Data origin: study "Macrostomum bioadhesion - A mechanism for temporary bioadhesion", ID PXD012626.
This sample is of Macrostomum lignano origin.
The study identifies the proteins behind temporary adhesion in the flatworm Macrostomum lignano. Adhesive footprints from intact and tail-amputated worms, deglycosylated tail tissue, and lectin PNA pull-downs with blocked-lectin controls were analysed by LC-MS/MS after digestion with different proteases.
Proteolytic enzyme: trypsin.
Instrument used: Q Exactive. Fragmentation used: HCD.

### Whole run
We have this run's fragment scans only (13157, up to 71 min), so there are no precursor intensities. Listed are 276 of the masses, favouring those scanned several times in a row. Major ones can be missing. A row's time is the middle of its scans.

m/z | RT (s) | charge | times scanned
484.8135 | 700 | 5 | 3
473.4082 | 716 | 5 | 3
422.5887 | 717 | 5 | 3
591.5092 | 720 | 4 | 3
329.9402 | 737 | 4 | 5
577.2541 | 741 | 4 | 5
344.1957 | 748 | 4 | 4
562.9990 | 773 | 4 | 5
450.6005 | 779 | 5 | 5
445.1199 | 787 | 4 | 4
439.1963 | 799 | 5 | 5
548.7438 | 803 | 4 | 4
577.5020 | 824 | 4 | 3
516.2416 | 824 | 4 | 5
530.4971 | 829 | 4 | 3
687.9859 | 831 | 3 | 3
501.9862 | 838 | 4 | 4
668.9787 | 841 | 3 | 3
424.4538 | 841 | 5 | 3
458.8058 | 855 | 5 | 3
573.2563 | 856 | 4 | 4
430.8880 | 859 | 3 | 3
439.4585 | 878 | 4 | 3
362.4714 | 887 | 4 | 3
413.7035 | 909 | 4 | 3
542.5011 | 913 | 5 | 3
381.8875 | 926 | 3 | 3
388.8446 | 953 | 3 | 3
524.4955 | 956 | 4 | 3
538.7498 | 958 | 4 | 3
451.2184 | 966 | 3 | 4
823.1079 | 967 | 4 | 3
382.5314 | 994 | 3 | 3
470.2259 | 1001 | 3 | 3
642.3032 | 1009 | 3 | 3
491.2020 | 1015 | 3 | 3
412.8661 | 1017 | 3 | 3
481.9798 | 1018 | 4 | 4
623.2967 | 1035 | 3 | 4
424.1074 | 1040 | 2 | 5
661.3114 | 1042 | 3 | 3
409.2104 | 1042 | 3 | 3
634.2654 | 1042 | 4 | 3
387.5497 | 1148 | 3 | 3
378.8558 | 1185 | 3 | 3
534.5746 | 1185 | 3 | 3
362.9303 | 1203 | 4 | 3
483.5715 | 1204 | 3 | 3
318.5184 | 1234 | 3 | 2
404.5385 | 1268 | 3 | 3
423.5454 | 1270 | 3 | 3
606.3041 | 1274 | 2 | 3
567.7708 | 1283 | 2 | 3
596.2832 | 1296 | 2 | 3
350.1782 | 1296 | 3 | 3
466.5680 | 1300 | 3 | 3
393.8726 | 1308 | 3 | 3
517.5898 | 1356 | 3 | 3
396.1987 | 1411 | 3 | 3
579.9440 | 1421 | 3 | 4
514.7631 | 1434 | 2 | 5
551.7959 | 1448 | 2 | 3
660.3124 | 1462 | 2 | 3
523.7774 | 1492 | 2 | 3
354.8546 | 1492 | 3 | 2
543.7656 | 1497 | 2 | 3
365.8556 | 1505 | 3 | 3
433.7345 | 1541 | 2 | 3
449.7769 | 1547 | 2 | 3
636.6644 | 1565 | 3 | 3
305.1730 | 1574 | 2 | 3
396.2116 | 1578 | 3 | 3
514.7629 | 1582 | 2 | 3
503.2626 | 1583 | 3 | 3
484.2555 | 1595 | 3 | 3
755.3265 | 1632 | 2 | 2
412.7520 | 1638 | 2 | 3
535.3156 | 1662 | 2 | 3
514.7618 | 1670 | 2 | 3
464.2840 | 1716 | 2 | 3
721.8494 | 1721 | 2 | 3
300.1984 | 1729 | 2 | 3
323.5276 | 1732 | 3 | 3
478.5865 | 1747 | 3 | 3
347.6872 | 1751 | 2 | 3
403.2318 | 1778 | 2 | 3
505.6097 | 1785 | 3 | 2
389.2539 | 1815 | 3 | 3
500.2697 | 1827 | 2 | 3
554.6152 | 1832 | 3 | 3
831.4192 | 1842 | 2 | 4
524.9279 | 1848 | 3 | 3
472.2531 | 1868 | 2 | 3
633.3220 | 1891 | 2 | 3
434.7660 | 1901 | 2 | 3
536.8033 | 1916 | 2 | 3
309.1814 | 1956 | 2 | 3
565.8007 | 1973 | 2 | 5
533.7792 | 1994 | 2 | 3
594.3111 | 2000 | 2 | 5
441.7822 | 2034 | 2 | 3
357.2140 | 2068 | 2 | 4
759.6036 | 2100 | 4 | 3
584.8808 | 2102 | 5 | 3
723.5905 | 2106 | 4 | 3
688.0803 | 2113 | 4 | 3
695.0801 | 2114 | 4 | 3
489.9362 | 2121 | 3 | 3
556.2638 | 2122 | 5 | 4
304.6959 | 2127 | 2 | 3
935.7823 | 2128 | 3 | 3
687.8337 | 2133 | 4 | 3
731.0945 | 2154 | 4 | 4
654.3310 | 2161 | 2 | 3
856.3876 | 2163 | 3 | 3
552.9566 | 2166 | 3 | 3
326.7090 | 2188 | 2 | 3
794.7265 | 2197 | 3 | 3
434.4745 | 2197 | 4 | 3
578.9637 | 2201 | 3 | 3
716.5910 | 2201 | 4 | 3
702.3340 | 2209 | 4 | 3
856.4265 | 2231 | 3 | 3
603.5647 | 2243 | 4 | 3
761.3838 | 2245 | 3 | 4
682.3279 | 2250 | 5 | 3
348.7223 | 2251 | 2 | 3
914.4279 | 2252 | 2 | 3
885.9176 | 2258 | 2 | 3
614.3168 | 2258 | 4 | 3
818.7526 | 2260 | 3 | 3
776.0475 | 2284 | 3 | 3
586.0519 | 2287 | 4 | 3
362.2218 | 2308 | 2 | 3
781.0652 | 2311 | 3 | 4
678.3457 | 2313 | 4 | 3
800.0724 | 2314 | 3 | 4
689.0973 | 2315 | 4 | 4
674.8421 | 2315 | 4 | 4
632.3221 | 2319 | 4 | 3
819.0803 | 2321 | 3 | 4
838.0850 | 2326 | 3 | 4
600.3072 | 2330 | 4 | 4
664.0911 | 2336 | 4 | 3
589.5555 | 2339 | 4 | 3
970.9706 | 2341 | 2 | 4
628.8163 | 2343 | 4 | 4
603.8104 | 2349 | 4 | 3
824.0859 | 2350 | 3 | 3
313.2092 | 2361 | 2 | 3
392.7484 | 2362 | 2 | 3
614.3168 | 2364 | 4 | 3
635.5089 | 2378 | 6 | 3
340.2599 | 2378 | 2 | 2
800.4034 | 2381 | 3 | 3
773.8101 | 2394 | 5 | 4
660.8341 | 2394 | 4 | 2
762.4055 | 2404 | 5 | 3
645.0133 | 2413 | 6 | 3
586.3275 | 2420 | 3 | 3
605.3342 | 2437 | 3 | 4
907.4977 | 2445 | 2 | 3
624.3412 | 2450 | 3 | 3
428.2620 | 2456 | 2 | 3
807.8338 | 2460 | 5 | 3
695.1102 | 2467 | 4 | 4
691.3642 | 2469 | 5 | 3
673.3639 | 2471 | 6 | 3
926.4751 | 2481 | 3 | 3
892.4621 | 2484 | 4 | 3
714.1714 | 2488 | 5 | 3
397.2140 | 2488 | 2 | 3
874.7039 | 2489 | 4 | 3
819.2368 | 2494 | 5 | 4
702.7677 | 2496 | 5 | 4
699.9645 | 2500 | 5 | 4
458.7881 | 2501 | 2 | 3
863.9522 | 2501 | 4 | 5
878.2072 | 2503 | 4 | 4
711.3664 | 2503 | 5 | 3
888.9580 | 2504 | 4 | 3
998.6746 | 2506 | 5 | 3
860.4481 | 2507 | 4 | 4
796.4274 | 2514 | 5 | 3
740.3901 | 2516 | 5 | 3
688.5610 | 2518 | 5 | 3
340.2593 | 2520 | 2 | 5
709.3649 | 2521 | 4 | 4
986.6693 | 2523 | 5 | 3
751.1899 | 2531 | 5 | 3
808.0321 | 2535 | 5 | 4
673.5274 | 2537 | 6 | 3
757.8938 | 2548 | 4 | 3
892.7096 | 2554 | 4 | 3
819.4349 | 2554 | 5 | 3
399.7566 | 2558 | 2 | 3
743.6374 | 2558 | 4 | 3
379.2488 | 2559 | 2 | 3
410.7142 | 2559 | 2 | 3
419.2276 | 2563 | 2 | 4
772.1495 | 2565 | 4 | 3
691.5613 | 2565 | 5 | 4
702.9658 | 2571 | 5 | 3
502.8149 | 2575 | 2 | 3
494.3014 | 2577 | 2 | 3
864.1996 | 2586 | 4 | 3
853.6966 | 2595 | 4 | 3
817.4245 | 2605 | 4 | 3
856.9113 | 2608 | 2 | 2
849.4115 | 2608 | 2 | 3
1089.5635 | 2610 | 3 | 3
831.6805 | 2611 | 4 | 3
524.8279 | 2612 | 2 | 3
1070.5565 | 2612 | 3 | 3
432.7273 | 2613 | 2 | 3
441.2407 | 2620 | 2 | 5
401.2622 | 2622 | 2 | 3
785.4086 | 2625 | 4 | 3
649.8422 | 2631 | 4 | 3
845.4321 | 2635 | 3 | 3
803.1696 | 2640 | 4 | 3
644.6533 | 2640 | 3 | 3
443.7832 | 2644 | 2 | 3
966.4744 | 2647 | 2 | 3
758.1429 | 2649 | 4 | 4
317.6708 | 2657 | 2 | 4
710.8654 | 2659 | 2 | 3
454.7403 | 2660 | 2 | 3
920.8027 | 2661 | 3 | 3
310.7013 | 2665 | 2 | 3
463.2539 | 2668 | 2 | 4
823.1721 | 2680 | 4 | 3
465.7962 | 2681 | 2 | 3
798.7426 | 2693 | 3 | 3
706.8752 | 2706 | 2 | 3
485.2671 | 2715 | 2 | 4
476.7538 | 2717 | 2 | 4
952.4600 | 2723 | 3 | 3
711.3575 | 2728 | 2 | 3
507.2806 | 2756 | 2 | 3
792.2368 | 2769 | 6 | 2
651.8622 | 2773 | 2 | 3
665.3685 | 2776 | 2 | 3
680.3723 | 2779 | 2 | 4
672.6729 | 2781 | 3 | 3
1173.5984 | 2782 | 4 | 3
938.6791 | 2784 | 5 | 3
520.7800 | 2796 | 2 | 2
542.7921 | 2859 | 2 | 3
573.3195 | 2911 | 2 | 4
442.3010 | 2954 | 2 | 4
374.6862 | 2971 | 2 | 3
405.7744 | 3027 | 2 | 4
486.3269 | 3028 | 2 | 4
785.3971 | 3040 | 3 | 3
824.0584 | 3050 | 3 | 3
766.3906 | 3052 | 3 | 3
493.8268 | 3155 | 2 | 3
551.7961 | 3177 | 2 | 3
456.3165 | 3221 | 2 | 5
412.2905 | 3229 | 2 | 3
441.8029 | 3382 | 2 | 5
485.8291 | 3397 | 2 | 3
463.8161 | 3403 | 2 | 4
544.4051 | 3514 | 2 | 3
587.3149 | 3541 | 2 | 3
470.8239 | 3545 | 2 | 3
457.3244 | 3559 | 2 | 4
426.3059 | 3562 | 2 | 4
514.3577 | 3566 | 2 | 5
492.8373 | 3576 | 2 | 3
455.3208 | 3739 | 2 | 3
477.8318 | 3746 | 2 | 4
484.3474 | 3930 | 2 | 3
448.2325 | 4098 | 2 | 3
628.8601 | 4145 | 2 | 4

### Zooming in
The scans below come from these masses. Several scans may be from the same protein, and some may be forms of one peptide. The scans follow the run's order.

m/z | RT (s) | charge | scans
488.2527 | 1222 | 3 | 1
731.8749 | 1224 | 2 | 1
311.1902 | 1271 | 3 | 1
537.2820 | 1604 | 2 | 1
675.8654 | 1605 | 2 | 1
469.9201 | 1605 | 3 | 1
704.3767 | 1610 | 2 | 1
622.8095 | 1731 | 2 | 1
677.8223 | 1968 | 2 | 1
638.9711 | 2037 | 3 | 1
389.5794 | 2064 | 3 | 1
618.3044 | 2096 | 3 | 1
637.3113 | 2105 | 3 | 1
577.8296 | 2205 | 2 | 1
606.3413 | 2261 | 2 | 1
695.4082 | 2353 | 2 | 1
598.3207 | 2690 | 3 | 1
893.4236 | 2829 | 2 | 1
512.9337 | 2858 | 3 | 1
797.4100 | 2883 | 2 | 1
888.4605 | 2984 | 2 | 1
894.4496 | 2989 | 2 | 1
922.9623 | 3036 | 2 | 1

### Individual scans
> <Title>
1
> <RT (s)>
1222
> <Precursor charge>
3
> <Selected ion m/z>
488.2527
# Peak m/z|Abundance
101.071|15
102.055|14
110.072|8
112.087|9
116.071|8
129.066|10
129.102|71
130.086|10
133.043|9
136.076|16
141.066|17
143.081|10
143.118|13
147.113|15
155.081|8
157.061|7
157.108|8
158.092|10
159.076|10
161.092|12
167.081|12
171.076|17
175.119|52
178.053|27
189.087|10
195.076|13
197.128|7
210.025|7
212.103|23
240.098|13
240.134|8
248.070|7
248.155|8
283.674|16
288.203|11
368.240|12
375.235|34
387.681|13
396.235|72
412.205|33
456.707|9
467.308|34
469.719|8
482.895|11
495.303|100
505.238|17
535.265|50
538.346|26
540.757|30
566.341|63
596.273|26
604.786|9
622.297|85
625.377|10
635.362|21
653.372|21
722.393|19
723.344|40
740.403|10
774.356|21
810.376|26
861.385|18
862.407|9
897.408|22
Peaks accounted for: 112.087 = immonium R-NH3; 133.043 = immonium C(cam); 141.066 = int AS-H2O; 143.081 = int AA; 157.108 = y1-H2O; 158.092 = y1-NH3; 159.076 = int AS; 161.092 = int ST-CO; 171.076 = int ST-H2O; 175.119 = y1; 189.087 = int ST; 240.134 = int PAA; 248.070 = int SC(cam); 248.155 = b5++; 283.674 = b6++; 288.203 = y2; 368.240 = a4; 375.235 = y3; 396.235 = b4; 467.308 = a5; 495.303 = b5; 535.265 = y4; 538.346 = a6; 566.341 = b6; 622.297 = y5; 625.377 = a7; 635.362 = b7-H2O; 653.372 = b7; 722.393 = b8-H2O; 723.344 = y6; 740.403 = b8; 810.376 = y7; 897.408 = y8
Candidate sequences:
  RPAAVASSTSC(cam)SLR 0.99
Source protein: Vitellogenin domain-containing protein (BOX15_Mlig024341g3, A0A267GF58)

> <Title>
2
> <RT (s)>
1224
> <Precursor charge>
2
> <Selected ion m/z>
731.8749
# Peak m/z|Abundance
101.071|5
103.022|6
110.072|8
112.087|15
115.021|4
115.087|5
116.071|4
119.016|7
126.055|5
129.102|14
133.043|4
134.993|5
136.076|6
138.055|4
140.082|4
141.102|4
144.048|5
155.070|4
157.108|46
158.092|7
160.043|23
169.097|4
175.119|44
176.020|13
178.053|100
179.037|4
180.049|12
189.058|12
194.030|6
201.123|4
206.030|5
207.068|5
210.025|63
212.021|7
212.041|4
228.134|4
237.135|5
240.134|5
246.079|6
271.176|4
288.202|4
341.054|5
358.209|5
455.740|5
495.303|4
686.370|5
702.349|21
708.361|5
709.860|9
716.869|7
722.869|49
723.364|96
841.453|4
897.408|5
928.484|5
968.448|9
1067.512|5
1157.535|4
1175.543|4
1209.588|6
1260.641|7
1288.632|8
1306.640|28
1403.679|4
The same neutral mass as scan 1, in a different charge state and at about the same time. Recurring here: that scan's b5, y1, y2 and y8.
Peaks accounted for: 112.087 = immonium R-NH3; 133.043 = immonium C(cam); 157.108 = y1-H2O; 158.092 = y1-NH3; 175.119 = y1; 237.135 = b2-NH3; 240.134 = int PAA; 271.176 = y2-NH3; 288.202 = y2; 358.209 = y3-NH3; 455.740 = b10-H2O++; 495.303 = b5; 722.869 = precursor-H2O++; 723.364 = precursor-NH3++; 841.453 = b9; 897.408 = y8; 928.484 = b10; 968.448 = y9; 1067.512 = y10; 1157.535 = b12-H2O; 1175.543 = b12; 1209.588 = y12; 1260.641 = a13; 1288.632 = b13; 1306.640 = y13
Candidate sequences:
  RPAAVASSTSC(cam)SLR 0.99
Source protein: Vitellogenin domain-containing protein (BOX15_Mlig024341g3, A0A267GF58)

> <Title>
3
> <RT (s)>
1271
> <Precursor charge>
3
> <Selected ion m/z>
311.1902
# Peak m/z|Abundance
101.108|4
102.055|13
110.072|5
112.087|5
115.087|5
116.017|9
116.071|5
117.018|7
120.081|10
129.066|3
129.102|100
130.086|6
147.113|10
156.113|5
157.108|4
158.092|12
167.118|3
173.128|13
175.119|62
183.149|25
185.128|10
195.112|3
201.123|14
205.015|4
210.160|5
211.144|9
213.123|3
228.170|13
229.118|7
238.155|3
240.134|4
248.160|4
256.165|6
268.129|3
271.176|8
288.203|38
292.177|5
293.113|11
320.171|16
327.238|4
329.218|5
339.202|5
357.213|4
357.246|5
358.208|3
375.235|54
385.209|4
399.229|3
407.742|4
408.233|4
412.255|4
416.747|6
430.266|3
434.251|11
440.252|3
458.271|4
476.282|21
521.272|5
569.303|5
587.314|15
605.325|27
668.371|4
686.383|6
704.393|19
Peaks accounted for: 101.108 = immonium K; 102.055 = immonium E; 112.087 = immonium R-NH3; 157.108 = y1-H2O; 158.092 = y1-NH3; 173.128 = int SL-CO; 175.119 = y1; 201.123 = int SL; 210.160 = b2-H2O; 211.144 = b2-NH3; 228.170 = b2; 229.118 = int VE; 271.176 = y2-NH3; 288.203 = y2; 327.238 = b3; 339.202 = int KVE-H2O; 357.213 = int KVE; 358.208 = y3-NH3; 375.235 = y3; 407.742 = y7-H2O++; 408.233 = y7-NH3++; 416.747 = y7++; 458.271 = y4-H2O; 476.282 = y4; 587.314 = y5-H2O; 605.325 = y5; 686.383 = y6-H2O; 704.393 = y6
Candidate sequences:
  VKVETSLR 0.99
Source protein: Vitellogenin domain-containing protein (BOX15_Mlig024341g3, A0A267GF58)

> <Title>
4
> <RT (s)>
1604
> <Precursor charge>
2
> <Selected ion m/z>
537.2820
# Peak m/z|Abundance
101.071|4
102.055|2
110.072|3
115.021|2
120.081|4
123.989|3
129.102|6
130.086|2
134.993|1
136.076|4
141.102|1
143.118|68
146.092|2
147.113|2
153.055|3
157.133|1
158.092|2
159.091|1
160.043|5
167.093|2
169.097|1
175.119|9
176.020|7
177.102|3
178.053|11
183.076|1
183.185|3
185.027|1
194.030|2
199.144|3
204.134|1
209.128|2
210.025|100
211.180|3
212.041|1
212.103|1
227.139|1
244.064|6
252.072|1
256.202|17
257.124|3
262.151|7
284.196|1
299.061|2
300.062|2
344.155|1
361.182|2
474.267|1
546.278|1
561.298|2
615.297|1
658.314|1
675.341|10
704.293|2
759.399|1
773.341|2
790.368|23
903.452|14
Peaks accounted for: 102.055 = immonium E; 143.118 = a1; 158.092 = y1-NH3; 175.119 = y1; 256.202 = a2; 284.196 = b2; 344.155 = y3-NH3; 361.182 = y3; 474.267 = y4; 561.298 = y5; 658.314 = y6-NH3; 675.341 = y6; 773.341 = y7-NH3; 790.368 = y7; 903.452 = y8
Candidate sequences:
  (cam)-ILDNSLGER 0.90
Source protein: Vitellogenin domain-containing protein (BOX15_Mlig024341g3, A0A267GF58)

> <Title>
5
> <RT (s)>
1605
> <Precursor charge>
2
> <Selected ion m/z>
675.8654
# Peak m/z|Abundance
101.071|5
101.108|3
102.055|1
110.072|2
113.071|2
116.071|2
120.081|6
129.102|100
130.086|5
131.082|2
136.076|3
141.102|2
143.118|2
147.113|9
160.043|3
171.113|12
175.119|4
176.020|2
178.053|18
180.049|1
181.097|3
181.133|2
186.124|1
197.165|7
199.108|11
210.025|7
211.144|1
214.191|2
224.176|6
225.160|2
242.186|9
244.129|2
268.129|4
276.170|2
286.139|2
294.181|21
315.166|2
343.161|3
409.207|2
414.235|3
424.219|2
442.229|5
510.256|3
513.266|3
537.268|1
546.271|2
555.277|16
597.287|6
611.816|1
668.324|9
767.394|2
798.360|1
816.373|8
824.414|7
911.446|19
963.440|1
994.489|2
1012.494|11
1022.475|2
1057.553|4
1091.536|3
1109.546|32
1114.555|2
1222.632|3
Peaks accounted for: 101.108 = a1; 120.081 = immonium F; 129.102 = y1-H2O; 130.086 = y1-NH3; 143.118 = int VA-CO; 147.113 = y1; 171.113 = int VA; 181.097 = int PT-H2O; 199.108 = int PT; 211.144 = int LP; 214.191 = a2; 224.176 = b2-H2O; 225.160 = b2-NH3; 242.186 = b2; 244.129 = int SGV; 268.129 = int PTS-H2O; 276.170 = y2-H2O; 286.139 = int PTS; 294.181 = y2; 315.166 = int SGVA; 343.161 = int PTSG; 409.207 = y3; 442.229 = int PTSGV; 510.256 = y4; 513.266 = int PTSGVA; 546.271 = y11-H2O++; 555.277 = y11++; 597.287 = y5; 611.816 = y12++; 668.324 = y6; 767.394 = y7; 824.414 = y8; 911.446 = y9; 994.489 = y10-H2O; 1012.494 = y10; 1057.553 = b11; 1091.536 = y11-H2O; 1109.546 = y11; 1222.632 = y12
Candidate sequences:
  KLPTSGVASTDFK 0.99
Source protein: Vitellogenin domain-containing protein (BOX15_Mlig024341g3, A0A267GF58)

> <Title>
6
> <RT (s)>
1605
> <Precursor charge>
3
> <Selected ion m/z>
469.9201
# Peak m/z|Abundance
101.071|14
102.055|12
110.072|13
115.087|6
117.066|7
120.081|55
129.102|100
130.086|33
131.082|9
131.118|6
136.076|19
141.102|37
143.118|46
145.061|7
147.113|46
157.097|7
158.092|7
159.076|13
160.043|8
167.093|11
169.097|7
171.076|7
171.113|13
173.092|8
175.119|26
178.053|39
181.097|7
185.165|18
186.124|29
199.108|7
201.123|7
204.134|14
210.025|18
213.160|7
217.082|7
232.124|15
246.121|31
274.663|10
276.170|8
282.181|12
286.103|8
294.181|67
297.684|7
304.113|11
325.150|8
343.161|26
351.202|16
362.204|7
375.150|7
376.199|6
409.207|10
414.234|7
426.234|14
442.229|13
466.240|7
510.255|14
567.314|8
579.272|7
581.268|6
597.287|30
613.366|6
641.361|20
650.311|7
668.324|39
Relative to scan 5, this peptide measures about 57.02 Da heavier. Shared peaks include that scan's y1, y2, y3, y4, y5 and y6.
Peaks accounted for: 120.081 = immonium F; 129.102 = y1-H2O; 130.086 = y1-NH3; 141.102 = b2-H2O++; 147.113 = y1; 186.124 = b1; 276.170 = y2-H2O; 282.181 = b2-NH3; 286.103 = int STD-H2O; 294.181 = y2; 304.113 = int STD; 343.161 = int PTSG; 362.204 = b7-NH3++; 375.150 = int ASTD; 409.207 = y3; 442.229 = int PTSGV; 510.255 = y4; 567.314 = b5-NH3; 579.272 = y5-H2O; 597.287 = y5; 613.366 = a6; 641.361 = b6; 650.311 = y6-H2O; 668.324 = y6
Candidate sequences:
  (cam)-KLPTSGVASTDFK 0.85
Source protein: Vitellogenin domain-containing protein (BOX15_Mlig024341g3, A0A267GF58)

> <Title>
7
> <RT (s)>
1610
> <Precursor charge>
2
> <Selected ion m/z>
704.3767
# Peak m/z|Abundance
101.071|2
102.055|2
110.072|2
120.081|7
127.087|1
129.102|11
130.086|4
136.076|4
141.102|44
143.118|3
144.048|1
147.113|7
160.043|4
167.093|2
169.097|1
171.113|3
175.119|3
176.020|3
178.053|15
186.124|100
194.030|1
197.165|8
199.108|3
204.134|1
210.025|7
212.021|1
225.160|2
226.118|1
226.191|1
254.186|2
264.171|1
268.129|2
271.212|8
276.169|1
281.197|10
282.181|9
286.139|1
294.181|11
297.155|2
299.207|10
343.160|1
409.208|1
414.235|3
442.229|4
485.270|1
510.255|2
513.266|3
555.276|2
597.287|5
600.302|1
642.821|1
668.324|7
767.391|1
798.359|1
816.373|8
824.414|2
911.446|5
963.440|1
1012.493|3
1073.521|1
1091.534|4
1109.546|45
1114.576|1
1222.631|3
Same neutral mass as scan 6, at another charge and at about the same time. The peaks in common include scan 6's b1, y1, y2, y3, y4, y5 and y6.
Peaks accounted for: 120.081 = immonium F; 129.102 = y1-H2O; 130.086 = y1-NH3; 143.118 = int VA-CO; 147.113 = y1; 171.113 = int VA; 186.124 = b1; 199.108 = int PT; 268.129 = int PTS-H2O; 271.212 = a2; 276.169 = y2-H2O; 281.197 = b2-H2O; 282.181 = b2-NH3; 286.139 = int PTS; 294.181 = y2; 299.207 = b2; 343.160 = int PTSG; 409.208 = y3; 442.229 = int PTSGV; 510.255 = y4; 513.266 = int PTSGVA; 555.276 = y11++; 597.287 = y5; 668.324 = y6; 767.391 = y7; 824.414 = y8; 911.446 = y9; 1012.493 = y10; 1091.534 = y11-H2O; 1109.546 = y11; 1114.576 = b11; 1222.631 = y12
Candidate sequences:
  (cam)-KLPTSGVASTDFK 0.85
  K(cam)LPTSGVASTDFK 0.05
Positional isomers that this scan does not fully resolve.
Source protein: Vitellogenin domain-containing protein (BOX15_Mlig024341g3, A0A267GF58)

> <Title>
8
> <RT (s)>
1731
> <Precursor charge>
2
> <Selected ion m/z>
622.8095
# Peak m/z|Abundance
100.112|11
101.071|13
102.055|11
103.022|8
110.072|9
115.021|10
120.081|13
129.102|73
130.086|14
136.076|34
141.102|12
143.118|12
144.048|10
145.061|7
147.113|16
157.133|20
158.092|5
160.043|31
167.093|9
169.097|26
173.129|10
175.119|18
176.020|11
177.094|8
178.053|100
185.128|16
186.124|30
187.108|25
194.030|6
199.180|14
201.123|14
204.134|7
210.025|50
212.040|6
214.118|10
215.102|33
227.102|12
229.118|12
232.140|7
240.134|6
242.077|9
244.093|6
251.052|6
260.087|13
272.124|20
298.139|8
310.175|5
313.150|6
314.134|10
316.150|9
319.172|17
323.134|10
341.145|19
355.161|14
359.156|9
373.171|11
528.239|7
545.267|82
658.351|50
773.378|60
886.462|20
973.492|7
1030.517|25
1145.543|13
Peaks accounted for: 102.055 = immonium E; 158.092 = y1-NH3; 175.119 = y1; 187.108 = a2; 215.102 = b2; 232.140 = y2; 242.077 = int DGS-H2O; 260.087 = int DGS; 272.124 = b3; 298.139 = int SID-H2O; 314.134 = int PES; 316.150 = int SID; 319.172 = y3; 341.145 = b4-H2O; 359.156 = b4; 373.171 = int DGSI; 528.239 = y5-NH3; 545.267 = y5; 658.351 = y6; 773.378 = y7; 886.462 = y8; 973.492 = y9; 1030.517 = y10; 1145.543 = y11
Candidate sequences:
  VDGSIDLPESGR 0.99
Source protein: a variant or close relative of Vitellogenin domain-containing protein (BOX15_Mlig024341g3, A0A267GF58)

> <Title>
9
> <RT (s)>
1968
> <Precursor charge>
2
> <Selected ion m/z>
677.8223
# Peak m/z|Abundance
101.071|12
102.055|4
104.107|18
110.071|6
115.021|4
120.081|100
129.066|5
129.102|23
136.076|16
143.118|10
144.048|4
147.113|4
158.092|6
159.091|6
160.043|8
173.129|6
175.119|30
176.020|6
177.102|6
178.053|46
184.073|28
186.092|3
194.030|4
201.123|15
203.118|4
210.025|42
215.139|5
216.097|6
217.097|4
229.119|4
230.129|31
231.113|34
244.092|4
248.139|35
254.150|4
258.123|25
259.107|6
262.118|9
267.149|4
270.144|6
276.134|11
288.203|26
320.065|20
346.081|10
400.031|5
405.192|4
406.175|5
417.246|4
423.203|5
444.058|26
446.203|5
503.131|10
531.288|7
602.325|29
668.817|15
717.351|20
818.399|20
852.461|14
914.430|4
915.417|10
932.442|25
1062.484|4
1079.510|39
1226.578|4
Peaks accounted for: 101.071 = a1; 102.055 = immonium E; 120.081 = immonium F; 158.092 = y1-NH3; 175.119 = y1; 216.097 = int NT; 244.092 = int NE; 248.139 = a2; 258.123 = b2-H2O; 259.107 = b2-NH3; 262.118 = int FN; 276.134 = b2; 288.203 = y2; 405.192 = b3-H2O; 406.175 = b3-NH3; 417.246 = y3; 423.203 = b3; 531.288 = y4; 602.325 = y5; 668.817 = precursor-H2O++; 717.351 = y6; 818.399 = y7; 914.430 = y8-H2O; 915.417 = y8-NH3; 932.442 = y8; 1062.484 = y9-NH3; 1079.510 = y9; 1226.578 = y10
Candidate sequences:
  QFFNTDANEIR 0.99
Source protein: a variant or close relative of Vitellogenin domain-containing protein (BOX15_Mlig024341g3, A0A267GF58)

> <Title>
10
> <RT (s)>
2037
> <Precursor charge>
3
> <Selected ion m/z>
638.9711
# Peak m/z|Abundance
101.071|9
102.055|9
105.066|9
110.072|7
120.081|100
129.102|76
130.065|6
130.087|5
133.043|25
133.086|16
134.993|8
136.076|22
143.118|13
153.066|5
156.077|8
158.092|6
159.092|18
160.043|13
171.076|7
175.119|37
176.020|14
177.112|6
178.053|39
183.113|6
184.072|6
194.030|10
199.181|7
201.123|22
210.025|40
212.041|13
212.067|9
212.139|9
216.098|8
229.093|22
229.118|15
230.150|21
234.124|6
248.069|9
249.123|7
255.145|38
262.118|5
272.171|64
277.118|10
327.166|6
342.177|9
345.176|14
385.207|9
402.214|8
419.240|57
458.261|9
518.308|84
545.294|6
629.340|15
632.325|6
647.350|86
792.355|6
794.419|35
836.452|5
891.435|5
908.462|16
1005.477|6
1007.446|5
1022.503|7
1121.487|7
Peaks accounted for: 102.055 = immonium E; 120.081 = immonium F; 133.043 = immonium C(cam); 158.092 = y1-NH3; 175.119 = y1; 183.113 = int LS-H2O; 201.123 = int LS; 212.139 = b2-H2O; 216.098 = int TN; 229.093 = int NN; 229.118 = int DL; 230.150 = b2; 234.124 = int NF-CO; 248.069 = int SC(cam); 249.123 = int FE-CO; 255.145 = y2-NH3; 262.118 = int NF; 272.171 = y2; 277.118 = int FE; 327.166 = b3-H2O; 345.176 = b3; 402.214 = y3-NH3; 419.240 = y3; 458.261 = b4; 518.308 = y4; 545.294 = b5; 629.340 = y5-H2O; 632.325 = b6; 647.350 = y5; 792.355 = b7; 794.419 = y6; 891.435 = y7-NH3; 908.462 = y7; 1005.477 = y8-NH3; 1007.446 = b9; 1022.503 = y8; 1121.487 = b10
Candidate sequences:
  TKDLSSC(cam)TNNFEVFPR 0.99
Source protein: Vitellogenin domain-containing protein (BOX15_Mlig024341g3, A0A267GF58)

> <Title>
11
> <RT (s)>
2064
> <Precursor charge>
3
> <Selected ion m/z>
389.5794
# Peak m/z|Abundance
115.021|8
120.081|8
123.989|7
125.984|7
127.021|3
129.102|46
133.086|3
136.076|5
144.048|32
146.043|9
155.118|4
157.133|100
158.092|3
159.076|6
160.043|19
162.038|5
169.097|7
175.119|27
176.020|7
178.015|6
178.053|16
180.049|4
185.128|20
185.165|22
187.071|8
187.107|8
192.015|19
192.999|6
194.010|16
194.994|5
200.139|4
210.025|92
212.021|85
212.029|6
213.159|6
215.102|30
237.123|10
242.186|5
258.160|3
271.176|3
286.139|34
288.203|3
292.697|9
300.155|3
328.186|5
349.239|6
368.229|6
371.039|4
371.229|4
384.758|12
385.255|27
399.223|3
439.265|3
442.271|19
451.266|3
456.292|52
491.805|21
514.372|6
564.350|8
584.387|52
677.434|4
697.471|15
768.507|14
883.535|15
Peaks accounted for: 157.133 = a2; 158.092 = y1-NH3; 159.076 = int DA-CO; 169.097 = int AP; 175.119 = y1; 185.128 = b2; 185.165 = int LV-CO; 187.071 = int DA; 187.107 = int VD-CO; 200.139 = int KA; 213.159 = int LV; 215.102 = int VD; 242.186 = int LK; 271.176 = y2-NH3; 286.139 = int VDA; 288.203 = y2; 292.697 = y5++; 300.155 = int DAL; 328.186 = int LVD; 349.239 = y6++; 368.229 = y3-NH3; 371.229 = a4; 384.758 = y7++; 385.255 = y3; 399.223 = b4; 439.265 = y4-NH3; 442.271 = y8++; 456.292 = y4; 491.805 = y9++; 584.387 = y5; 697.471 = y6; 768.507 = y7; 883.535 = y8
Candidate sequences:
  ALVDALKAPLR 0.99
Source protein: Vitellogenin domain-containing protein (BOX15_Mlig024341g3, A0A267GF58)

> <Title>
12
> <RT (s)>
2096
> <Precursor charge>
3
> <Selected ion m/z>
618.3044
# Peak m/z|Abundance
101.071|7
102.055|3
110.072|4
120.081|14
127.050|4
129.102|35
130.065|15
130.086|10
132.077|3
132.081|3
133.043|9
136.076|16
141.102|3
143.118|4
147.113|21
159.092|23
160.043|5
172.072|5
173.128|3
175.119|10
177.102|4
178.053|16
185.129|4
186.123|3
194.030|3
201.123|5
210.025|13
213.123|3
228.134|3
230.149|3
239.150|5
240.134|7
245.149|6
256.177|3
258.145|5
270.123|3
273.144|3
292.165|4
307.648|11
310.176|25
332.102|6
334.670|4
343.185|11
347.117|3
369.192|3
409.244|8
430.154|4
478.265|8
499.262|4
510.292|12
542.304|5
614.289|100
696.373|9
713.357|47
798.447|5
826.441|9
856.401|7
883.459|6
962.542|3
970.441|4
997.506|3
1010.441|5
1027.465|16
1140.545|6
Peaks accounted for: 102.055 = immonium E; 120.081 = b2-NH3++; 129.102 = y1-H2O; 130.086 = y1-NH3; 133.043 = immonium C(cam); 136.076 = immonium Y; 147.113 = y1; 159.092 = immonium W; 172.072 = int GN; 173.128 = int TV-CO; 201.123 = int TV; 239.150 = b2-NH3; 256.177 = b2; 292.165 = y2-H2O; 307.648 = b5++; 310.176 = y2; 332.102 = int GNC(cam); 347.117 = int C(cam)W; 409.244 = y3; 499.262 = b4; 510.292 = y4; 614.289 = b5; 696.373 = y5; 713.357 = b6; 798.447 = a7; 826.441 = b7; 856.401 = y6; 883.459 = b8; 970.441 = y7; 997.506 = b9; 1010.441 = y8-NH3; 1027.465 = y8; 1140.545 = y9
Candidate sequences:
  VRENDVLGNC(cam)WTVYK 0.99
Source protein: Vitellogenin domain-containing protein (BOX15_Mlig024341g3, A0A267GF58)

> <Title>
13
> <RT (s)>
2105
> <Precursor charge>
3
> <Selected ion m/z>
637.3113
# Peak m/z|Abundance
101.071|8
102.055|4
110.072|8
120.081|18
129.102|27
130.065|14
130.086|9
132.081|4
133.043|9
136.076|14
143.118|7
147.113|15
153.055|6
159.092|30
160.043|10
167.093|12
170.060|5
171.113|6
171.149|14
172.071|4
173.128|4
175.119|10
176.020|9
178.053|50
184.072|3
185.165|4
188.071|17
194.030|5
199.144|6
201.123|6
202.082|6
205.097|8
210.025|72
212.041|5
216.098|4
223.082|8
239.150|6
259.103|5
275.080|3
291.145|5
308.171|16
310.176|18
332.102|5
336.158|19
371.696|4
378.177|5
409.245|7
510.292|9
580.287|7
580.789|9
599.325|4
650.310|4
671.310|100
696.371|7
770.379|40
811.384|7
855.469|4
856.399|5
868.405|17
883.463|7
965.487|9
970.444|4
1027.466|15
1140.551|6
Peaks accounted for: 102.055 = immonium E; 129.102 = a1; 130.086 = y1-NH3; 133.043 = immonium C(cam); 136.076 = immonium Y; 143.118 = int LG-CO; 147.113 = y1; 159.092 = immonium W; 171.113 = int LG; 172.071 = int GN; 173.128 = int TV-CO; 201.123 = int TV; 275.080 = int NC(cam); 310.176 = y2; 332.102 = int GNC(cam); 336.158 = b5++; 409.245 = y3; 510.292 = y4; 671.310 = b5; 696.371 = y5; 770.379 = b6; 855.469 = a7; 856.399 = y6; 883.463 = b7; 970.444 = y7; 1027.466 = y8; 1140.551 = y9
Candidate sequences:
  (cam)-VRENDVLGNC(cam)WTVYK 0.35
  VRE(cam)NDVLGNC(cam)WTVYK 0.15
  VREND(cam)VLGNC(cam)WTVYK 0.15
Positional isomers that this scan does not fully resolve.
Source protein: Vitellogenin domain-containing protein (BOX15_Mlig024341g3, A0A267GF58), if the peptide is right

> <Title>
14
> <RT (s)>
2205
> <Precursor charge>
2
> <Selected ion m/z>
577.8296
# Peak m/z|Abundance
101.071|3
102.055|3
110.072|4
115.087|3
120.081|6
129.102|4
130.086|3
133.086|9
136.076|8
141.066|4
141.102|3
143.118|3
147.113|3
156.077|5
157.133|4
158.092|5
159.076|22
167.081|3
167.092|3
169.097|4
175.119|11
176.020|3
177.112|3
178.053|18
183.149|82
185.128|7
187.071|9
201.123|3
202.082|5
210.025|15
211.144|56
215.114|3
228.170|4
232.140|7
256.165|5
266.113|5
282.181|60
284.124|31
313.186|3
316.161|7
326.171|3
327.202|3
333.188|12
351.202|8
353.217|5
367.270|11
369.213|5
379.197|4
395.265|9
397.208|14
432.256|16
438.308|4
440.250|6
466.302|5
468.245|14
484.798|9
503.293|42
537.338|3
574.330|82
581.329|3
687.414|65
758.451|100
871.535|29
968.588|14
Peaks accounted for: 141.102 = int AP-CO; 157.133 = int LA-CO; 158.092 = y1-NH3; 159.076 = a2; 169.097 = int AP; 175.119 = y1; 183.149 = int PL-CO; 185.128 = int LA; 187.071 = b2; 201.123 = int VT; 211.144 = int PL; 215.114 = y2-NH3; 232.140 = y2; 256.165 = int ALA; 266.113 = b3-H2O; 282.181 = int APL; 284.124 = b3; 316.161 = y3-NH3; 327.202 = int ALAA; 333.188 = y3; 353.217 = int APLA; 369.213 = a4; 379.197 = b4-H2O; 395.265 = int PLAL; 397.208 = b4; 432.256 = y4; 440.250 = a5; 466.302 = int PLALA; 468.245 = b5; 484.798 = y10++; 503.293 = y5; 537.338 = int PLALAA; 574.330 = y6; 581.329 = b6; 687.414 = y7; 758.451 = y8; 871.535 = y9; 968.588 = y10
Candidate sequences:
  DAPLALAAVTGR 0.99
Source protein: Vitellogenin domain-containing protein (BOX15_Mlig024341g3, A0A267GF58)

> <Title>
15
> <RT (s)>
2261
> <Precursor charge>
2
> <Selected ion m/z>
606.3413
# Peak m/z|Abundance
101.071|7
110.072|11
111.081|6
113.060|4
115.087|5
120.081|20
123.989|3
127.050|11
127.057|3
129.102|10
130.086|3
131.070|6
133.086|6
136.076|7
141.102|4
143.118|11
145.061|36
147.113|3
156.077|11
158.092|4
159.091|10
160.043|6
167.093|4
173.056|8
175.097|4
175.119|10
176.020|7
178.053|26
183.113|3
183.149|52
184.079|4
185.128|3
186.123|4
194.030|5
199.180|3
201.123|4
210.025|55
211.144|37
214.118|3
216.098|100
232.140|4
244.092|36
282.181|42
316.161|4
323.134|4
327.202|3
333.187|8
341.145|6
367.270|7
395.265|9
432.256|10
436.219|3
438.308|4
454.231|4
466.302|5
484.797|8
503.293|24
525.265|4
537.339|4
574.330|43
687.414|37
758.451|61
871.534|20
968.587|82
Against scan 14, this peptide measures about 57.02 Da heavier. The peaks in common include scan 14's y4, y5, y6, y7, y8, y9, y10 and y10++. Shifted by that mass: scan 14's b2 to 244.092, b3 to 341.145, b4 to 454.231, b5 to 525.265.
Peaks accounted for: 145.061 = a1; 158.092 = y1-NH3; 173.056 = b1; 175.119 = y1; 183.113 = int VT-H2O; 183.149 = int PL-CO; 185.128 = int LA; 201.123 = int VT; 211.144 = int PL; 216.098 = a2; 232.140 = y2; 244.092 = b2; 282.181 = int APL; 316.161 = y3-NH3; 323.134 = b3-H2O; 327.202 = int ALAA; 333.187 = y3; 341.145 = b3; 395.265 = int PLAL; 432.256 = y4; 436.219 = b4-H2O; 454.231 = b4; 466.302 = int PLALA; 484.797 = y10++; 503.293 = y5; 525.265 = b5; 537.339 = int PLALAA; 574.330 = y6; 687.414 = y7; 758.451 = y8; 871.534 = y9; 968.587 = y10
Candidate sequences:
  (cam)-DAPLALAAVTGR 0.70
  D(cam)APLALAAVTGR 0.15
Positional isomers that this scan does not fully resolve.
Source protein: Vitellogenin domain-containing protein (BOX15_Mlig024341g3, A0A267GF58)

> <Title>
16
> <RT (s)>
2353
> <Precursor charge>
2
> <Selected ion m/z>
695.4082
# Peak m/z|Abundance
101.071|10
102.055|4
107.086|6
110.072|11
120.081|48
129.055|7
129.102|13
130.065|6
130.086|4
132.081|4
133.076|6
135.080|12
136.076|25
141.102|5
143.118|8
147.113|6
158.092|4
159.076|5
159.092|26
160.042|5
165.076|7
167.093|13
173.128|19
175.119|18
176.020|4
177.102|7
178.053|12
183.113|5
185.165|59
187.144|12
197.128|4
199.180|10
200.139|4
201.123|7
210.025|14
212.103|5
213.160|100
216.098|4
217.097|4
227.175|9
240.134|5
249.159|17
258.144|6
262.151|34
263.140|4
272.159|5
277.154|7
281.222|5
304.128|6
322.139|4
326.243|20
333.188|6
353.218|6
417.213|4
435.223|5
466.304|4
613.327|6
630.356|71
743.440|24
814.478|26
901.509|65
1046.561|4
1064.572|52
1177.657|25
Peaks accounted for: 136.076 = immonium Y; 158.092 = y1-NH3; 159.076 = int SA; 173.128 = int TV-CO; 175.119 = y1; 183.113 = int TV-H2O; 185.165 = a2; 199.180 = int LL-CO; 201.123 = int TV; 213.160 = b2; 227.175 = int LL; 240.134 = int TVG-H2O; 249.159 = int LY-CO; 258.144 = int TVG; 272.159 = int SAL; 277.154 = int LY; 304.128 = int YSA-H2O; 322.139 = int YSA; 326.243 = b3; 333.188 = y3; 435.223 = int LYSA; 613.327 = y6-NH3; 630.356 = y6; 743.440 = y7; 814.478 = y8; 901.509 = y9; 1046.561 = y10-H2O; 1064.572 = y10; 1177.657 = y11
Candidate sequences:
  VLLYSALPTVGTR 0.99
Source protein: Vitellogenin domain-containing protein (BOX15_Mlig024341g3, A0A267GF58)

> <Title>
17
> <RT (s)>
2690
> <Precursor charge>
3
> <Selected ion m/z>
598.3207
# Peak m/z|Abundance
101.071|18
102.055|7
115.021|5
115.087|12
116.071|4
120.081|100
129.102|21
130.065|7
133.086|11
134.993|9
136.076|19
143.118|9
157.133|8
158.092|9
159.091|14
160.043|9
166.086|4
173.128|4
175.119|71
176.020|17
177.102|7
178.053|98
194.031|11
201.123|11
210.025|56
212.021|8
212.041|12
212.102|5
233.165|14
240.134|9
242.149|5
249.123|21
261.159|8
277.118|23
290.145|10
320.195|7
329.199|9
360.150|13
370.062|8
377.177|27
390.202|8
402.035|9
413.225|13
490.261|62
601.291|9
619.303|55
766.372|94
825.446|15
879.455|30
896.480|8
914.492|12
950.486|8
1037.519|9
Peaks accounted for: 101.071 = a1; 102.055 = immonium E; 120.081 = b2-H2O++; 158.092 = y1-NH3; 173.128 = int SL-CO; 175.119 = y1; 201.123 = int SL; 233.165 = int LF-CO; 240.134 = b2-NH3; 249.123 = int FE-CO; 261.159 = int LF; 277.118 = int FE; 290.145 = y2; 360.150 = y3-NH3; 377.177 = y3; 390.202 = int LFE; 413.225 = b8-H2O++; 490.261 = y4; 601.291 = y5-H2O; 619.303 = y5; 766.372 = y6; 825.446 = b8-H2O; 879.455 = y7; 896.480 = b9-H2O; 914.492 = b9; 950.486 = y8; 1037.519 = y9
Candidate sequences:
  QKLDSLASALFEISDR 0.99
Source protein: Vitellogenin domain-containing protein (BOX15_Mlig024341g3, A0A267GF58)

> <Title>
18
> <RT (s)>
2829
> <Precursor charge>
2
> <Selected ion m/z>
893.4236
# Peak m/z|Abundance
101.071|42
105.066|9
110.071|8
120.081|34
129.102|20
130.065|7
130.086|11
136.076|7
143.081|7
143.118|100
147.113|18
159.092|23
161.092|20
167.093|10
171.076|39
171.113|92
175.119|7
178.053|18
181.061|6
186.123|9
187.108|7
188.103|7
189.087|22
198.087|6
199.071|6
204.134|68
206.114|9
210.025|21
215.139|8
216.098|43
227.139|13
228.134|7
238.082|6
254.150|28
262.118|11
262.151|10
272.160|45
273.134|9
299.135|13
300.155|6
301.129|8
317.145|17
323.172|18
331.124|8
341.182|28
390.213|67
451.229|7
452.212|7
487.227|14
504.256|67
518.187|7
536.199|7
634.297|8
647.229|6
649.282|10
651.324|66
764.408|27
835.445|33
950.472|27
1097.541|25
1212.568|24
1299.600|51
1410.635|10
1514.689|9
Peaks accounted for: 101.071 = immonium Q; 120.081 = immonium F; 129.102 = y1-H2O; 130.086 = y1-NH3; 143.118 = a2; 147.113 = y1; 159.092 = immonium W; 161.092 = int TS-CO; 171.076 = int TS-H2O; 171.113 = b2; 186.123 = y2-H2O; 187.108 = y2-NH3; 188.103 = int SQ-CO; 189.087 = int TS; 198.087 = int SQ-H2O; 204.134 = y2; 215.139 = int IT; 216.098 = int SQ; 254.150 = b3-H2O; 262.118 = int FN; 272.160 = b3; 273.134 = int NW-CO; 299.135 = int TSQ-H2O; 300.155 = int DAL; 301.129 = int NW; 317.145 = int TSQ; 331.124 = int QSD; 341.182 = b4-H2O; 390.213 = y3; 487.227 = y4-NH3; 504.256 = y4; 634.297 = y5-NH3; 651.324 = y5; 764.408 = y6; 835.445 = y7; 950.472 = y8; 1097.541 = y9; 1212.568 = y10; 1299.600 = y11; 1410.635 = y12-NH3; 1514.689 = y13
Candidate sequences:
  GITSQSDFDALFNWGK 0.99
Source protein: Vitellogenin domain-containing protein (BOX15_Mlig024341g3, A0A267GF58)

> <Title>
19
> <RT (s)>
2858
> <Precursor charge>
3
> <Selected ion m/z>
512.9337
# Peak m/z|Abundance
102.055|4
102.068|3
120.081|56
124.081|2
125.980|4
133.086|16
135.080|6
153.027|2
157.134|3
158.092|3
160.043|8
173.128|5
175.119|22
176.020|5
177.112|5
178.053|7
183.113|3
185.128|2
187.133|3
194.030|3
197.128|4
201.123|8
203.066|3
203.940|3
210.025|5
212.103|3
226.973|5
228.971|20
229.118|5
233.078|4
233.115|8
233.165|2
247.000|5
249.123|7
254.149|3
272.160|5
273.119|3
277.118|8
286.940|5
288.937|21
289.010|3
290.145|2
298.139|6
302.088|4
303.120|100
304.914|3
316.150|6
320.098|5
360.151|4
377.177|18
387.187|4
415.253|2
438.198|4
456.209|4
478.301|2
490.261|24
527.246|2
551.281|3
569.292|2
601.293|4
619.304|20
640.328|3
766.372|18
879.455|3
Against scan 17, this peptide measures about 256.16 Da lighter. The peaks in common include that scan's y1, y2, y3, y4, y5, y6 and y7.
Peaks accounted for: 102.055 = immonium E; 120.081 = immonium F; 158.092 = y1-NH3; 175.119 = y1; 201.123 = a2; 229.118 = b2; 254.149 = int SLA-H2O; 272.160 = int SLA; 273.119 = y2-NH3; 290.145 = y2; 298.139 = b3-H2O; 316.150 = b3; 360.151 = y3-NH3; 377.177 = y3; 387.187 = int DSLA; 490.261 = y4; 569.292 = b6-H2O; 601.293 = y5-H2O; 619.304 = y5; 640.328 = b7-H2O; 766.372 = y6; 879.455 = y7
Candidate sequences:
  LDSLASALFEISDR 0.99
Source protein: Vitellogenin domain-containing protein (BOX15_Mlig024341g3, A0A267GF58)

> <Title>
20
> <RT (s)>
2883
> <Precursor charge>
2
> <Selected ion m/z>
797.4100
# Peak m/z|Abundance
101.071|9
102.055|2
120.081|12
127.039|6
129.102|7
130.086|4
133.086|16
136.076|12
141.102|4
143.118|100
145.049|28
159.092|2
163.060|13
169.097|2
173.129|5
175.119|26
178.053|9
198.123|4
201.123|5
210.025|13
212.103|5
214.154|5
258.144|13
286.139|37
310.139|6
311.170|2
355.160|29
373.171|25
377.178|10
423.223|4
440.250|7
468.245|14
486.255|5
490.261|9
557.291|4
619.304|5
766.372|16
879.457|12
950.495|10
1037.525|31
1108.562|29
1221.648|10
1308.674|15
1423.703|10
Against scan 19, the neutral mass is about 57.03 Da heavier. The peaks in common include that scan's y1, y3, y4, y5, y6 and y7. Shifted by that mass: that scan's b2 to 286.139, b3 to 373.171.
Peaks accounted for: 102.055 = immonium E; 120.081 = immonium F; 143.118 = a1; 173.129 = int SL-CO; 175.119 = y1; 201.123 = int SL; 258.144 = a2; 286.139 = b2; 355.160 = b3-H2O; 373.171 = b3; 377.178 = y3; 468.245 = b4-H2O; 486.255 = b4; 490.261 = y4; 557.291 = b5; 619.304 = y5; 766.372 = y6; 879.457 = y7; 950.495 = y8; 1037.525 = y9; 1108.562 = y10; 1221.648 = y11; 1308.674 = y12; 1423.703 = y13
Candidate sequences:
  (cam)-LDSLASALFEISDR 0.85
Source protein: Vitellogenin domain-containing protein (BOX15_Mlig024341g3, A0A267GF58)

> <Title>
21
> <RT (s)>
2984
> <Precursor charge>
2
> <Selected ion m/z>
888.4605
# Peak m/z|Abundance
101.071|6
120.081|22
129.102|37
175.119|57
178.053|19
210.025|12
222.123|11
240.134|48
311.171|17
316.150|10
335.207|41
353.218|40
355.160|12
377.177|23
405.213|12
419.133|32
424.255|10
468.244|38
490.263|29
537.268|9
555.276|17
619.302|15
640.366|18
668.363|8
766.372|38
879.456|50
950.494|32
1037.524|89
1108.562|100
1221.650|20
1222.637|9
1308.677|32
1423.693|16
Relative to scan 17, this peptide measures about 17.03 Da lighter. Recurring here: scan 17's y1, y3, y4, y5, y6, y7, y8 and y9.
Peaks accounted for: 101.071 = immonium Q; 120.081 = immonium F; 175.119 = y1; 222.123 = b2-H2O; 240.134 = b2; 316.150 = int LDS; 335.207 = b3-H2O; 353.218 = b3; 377.177 = y3; 468.244 = b4; 490.263 = y4; 537.268 = b5-H2O; 555.276 = b5; 619.302 = y5; 640.366 = a6; 668.363 = b6; 766.372 = y6; 879.456 = y7; 950.494 = y8; 1037.524 = y9; 1108.562 = y10; 1221.650 = y11; 1308.677 = y12; 1423.693 = y13
Candidate sequences:
  (pyro)-QKLDSLASALFEISDR 0.99
Source protein: Vitellogenin domain-containing protein (BOX15_Mlig024341g3, A0A267GF58)

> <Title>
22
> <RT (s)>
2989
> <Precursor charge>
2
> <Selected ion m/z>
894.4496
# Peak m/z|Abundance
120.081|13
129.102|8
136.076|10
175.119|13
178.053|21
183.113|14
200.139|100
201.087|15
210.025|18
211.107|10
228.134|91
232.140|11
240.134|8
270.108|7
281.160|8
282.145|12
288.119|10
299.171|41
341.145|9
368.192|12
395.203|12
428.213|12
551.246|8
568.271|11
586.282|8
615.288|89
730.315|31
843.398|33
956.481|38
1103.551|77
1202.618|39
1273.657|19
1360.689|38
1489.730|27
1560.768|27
Peaks accounted for: 120.081 = immonium F; 136.076 = immonium Y; 175.119 = y1; 200.139 = a2; 201.087 = int AE; 211.107 = b2-NH3; 228.134 = b2; 232.140 = y2; 270.108 = int AES-H2O; 281.160 = b3-H2O; 282.145 = b3-NH3; 288.119 = int AES; 299.171 = b3; 395.203 = y3; 428.213 = b4; 568.271 = b6-H2O; 586.282 = b6; 615.288 = y5; 730.315 = y6; 843.398 = y7; 956.481 = y8; 1103.551 = y9; 1202.618 = y10; 1273.657 = y11; 1360.689 = y12; 1489.730 = y13; 1560.768 = y14
Candidate sequences:
  NLAESAVFLLDGYYGR 0.99
Source protein: a variant or close relative of Vitellogenin domain-containing protein (BOX15_Mlig024341g3, A0A267GF58)

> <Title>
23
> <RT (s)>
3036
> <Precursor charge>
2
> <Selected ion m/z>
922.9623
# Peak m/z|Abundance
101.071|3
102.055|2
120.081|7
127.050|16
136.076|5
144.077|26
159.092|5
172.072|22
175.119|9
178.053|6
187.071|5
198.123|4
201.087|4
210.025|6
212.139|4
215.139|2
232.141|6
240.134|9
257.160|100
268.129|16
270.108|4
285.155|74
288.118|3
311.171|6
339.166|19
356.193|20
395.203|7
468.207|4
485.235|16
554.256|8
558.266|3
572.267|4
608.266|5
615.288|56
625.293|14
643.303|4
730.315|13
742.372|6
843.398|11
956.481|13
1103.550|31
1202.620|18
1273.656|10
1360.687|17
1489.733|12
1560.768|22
Relative to scan 22, this peptide measures about 57.03 Da heavier. Recurring here: scan 22's y7, y8, y9, y10, y11, y12, y13 and y14. Shifted by that mass: that scan's b2 to 285.155, b3 to 356.193, b4 to 485.235, b6 to 643.303.
Peaks accounted for: 102.055 = immonium E; 120.081 = immonium F; 136.076 = immonium Y; 144.077 = a1; 172.072 = b1; 175.119 = y1; 201.087 = int AE; 232.141 = y2; 257.160 = a2; 268.129 = b2-NH3; 270.108 = int AES-H2O; 285.155 = b2; 288.118 = int AES; 339.166 = b3-NH3; 356.193 = b3; 395.203 = y3; 468.207 = b4-NH3; 485.235 = b4; 554.256 = b5-H2O; 558.266 = y4; 572.267 = b5; 615.288 = y5; 625.293 = b6-H2O; 643.303 = b6; 730.315 = y6; 742.372 = b7; 843.398 = y7; 956.481 = y8; 1103.550 = y9; 1202.620 = y10; 1273.656 = y11; 1360.687 = y12; 1489.733 = y13; 1560.768 = y14
Candidate sequences:
  (cam)-NLAESAVFLLDGYYGR 0.85
Source protein: a variant or close relative of Vitellogenin domain-containing protein (BOX15_Mlig024341g3, A0A267GF58)

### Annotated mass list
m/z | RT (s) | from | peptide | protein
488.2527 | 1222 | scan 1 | RPAAVASSTSC(cam)SLR | Vitellogenin domain-containing protein (A0A267GF58)
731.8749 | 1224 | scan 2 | RPAAVASSTSC(cam)SLR | Vitellogenin domain-containing protein (A0A267GF58)
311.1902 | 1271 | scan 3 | VKVETSLR | Vitellogenin domain-containing protein (A0A267GF58)
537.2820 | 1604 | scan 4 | (cam)-ILDNSLGER | Vitellogenin domain-containing protein (A0A267GF58)
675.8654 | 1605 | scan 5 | KLPTSGVASTDFK | Vitellogenin domain-containing protein (A0A267GF58)
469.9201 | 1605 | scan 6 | (cam)-KLPTSGVASTDFK | Vitellogenin domain-containing protein (A0A267GF58)
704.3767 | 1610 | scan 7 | (cam)-KLPTSGVASTDFK (site uncertain) | Vitellogenin domain-containing protein (A0A267GF58)
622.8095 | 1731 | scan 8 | VDGSIDLPESGR | a variant or close relative of Vitellogenin domain-containing protein (A0A267GF58)
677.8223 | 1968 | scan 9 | QFFNTDANEIR | a variant or close relative of Vitellogenin domain-containing protein (A0A267GF58)
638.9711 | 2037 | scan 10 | TKDLSSC(cam)TNNFEVFPR | Vitellogenin domain-containing protein (A0A267GF58)
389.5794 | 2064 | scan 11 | ALVDALKAPLR | Vitellogenin domain-containing protein (A0A267GF58)
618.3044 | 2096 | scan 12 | VRENDVLGNC(cam)WTVYK | Vitellogenin domain-containing protein (A0A267GF58)
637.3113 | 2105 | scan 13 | (cam)-VRENDVLGNC(cam)WTVYK (only a guess) | Vitellogenin domain-containing protein (A0A267GF58), if the peptide is right
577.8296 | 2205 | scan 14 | DAPLALAAVTGR | Vitellogenin domain-containing protein (A0A267GF58)
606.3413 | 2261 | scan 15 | (cam)-DAPLALAAVTGR (site uncertain) | Vitellogenin domain-containing protein (A0A267GF58)
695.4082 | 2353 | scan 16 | VLLYSALPTVGTR | Vitellogenin domain-containing protein (A0A267GF58)
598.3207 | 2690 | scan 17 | QKLDSLASALFEISDR | Vitellogenin domain-containing protein (A0A267GF58)
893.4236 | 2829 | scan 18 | GITSQSDFDALFNWGK | Vitellogenin domain-containing protein (A0A267GF58)
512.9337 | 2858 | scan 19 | LDSLASALFEISDR | Vitellogenin domain-containing protein (A0A267GF58)
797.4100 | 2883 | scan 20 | (cam)-LDSLASALFEISDR | Vitellogenin domain-containing protein (A0A267GF58)
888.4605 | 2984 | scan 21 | (pyro)-QKLDSLASALFEISDR | Vitellogenin domain-containing protein (A0A267GF58)
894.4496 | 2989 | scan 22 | NLAESAVFLLDGYYGR | a variant or close relative of Vitellogenin domain-containing protein (A0A267GF58)
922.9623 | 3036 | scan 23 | (cam)-NLAESAVFLLDGYYGR | a variant or close relative of Vitellogenin domain-containing protein (A0A267GF58)

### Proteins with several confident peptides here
- Scans 1, 2, 3, 4, 5, 6, 7, 8, 9, 10, 11, 12, 14, 15, 16, 17, 18, 19, 20, 21, 22 and 23: 15 peptides of Vitellogenin domain-containing protein (BOX15_Mlig024341g3, A0A267GF58) or of its close relatives. Scan 13 may belong here too.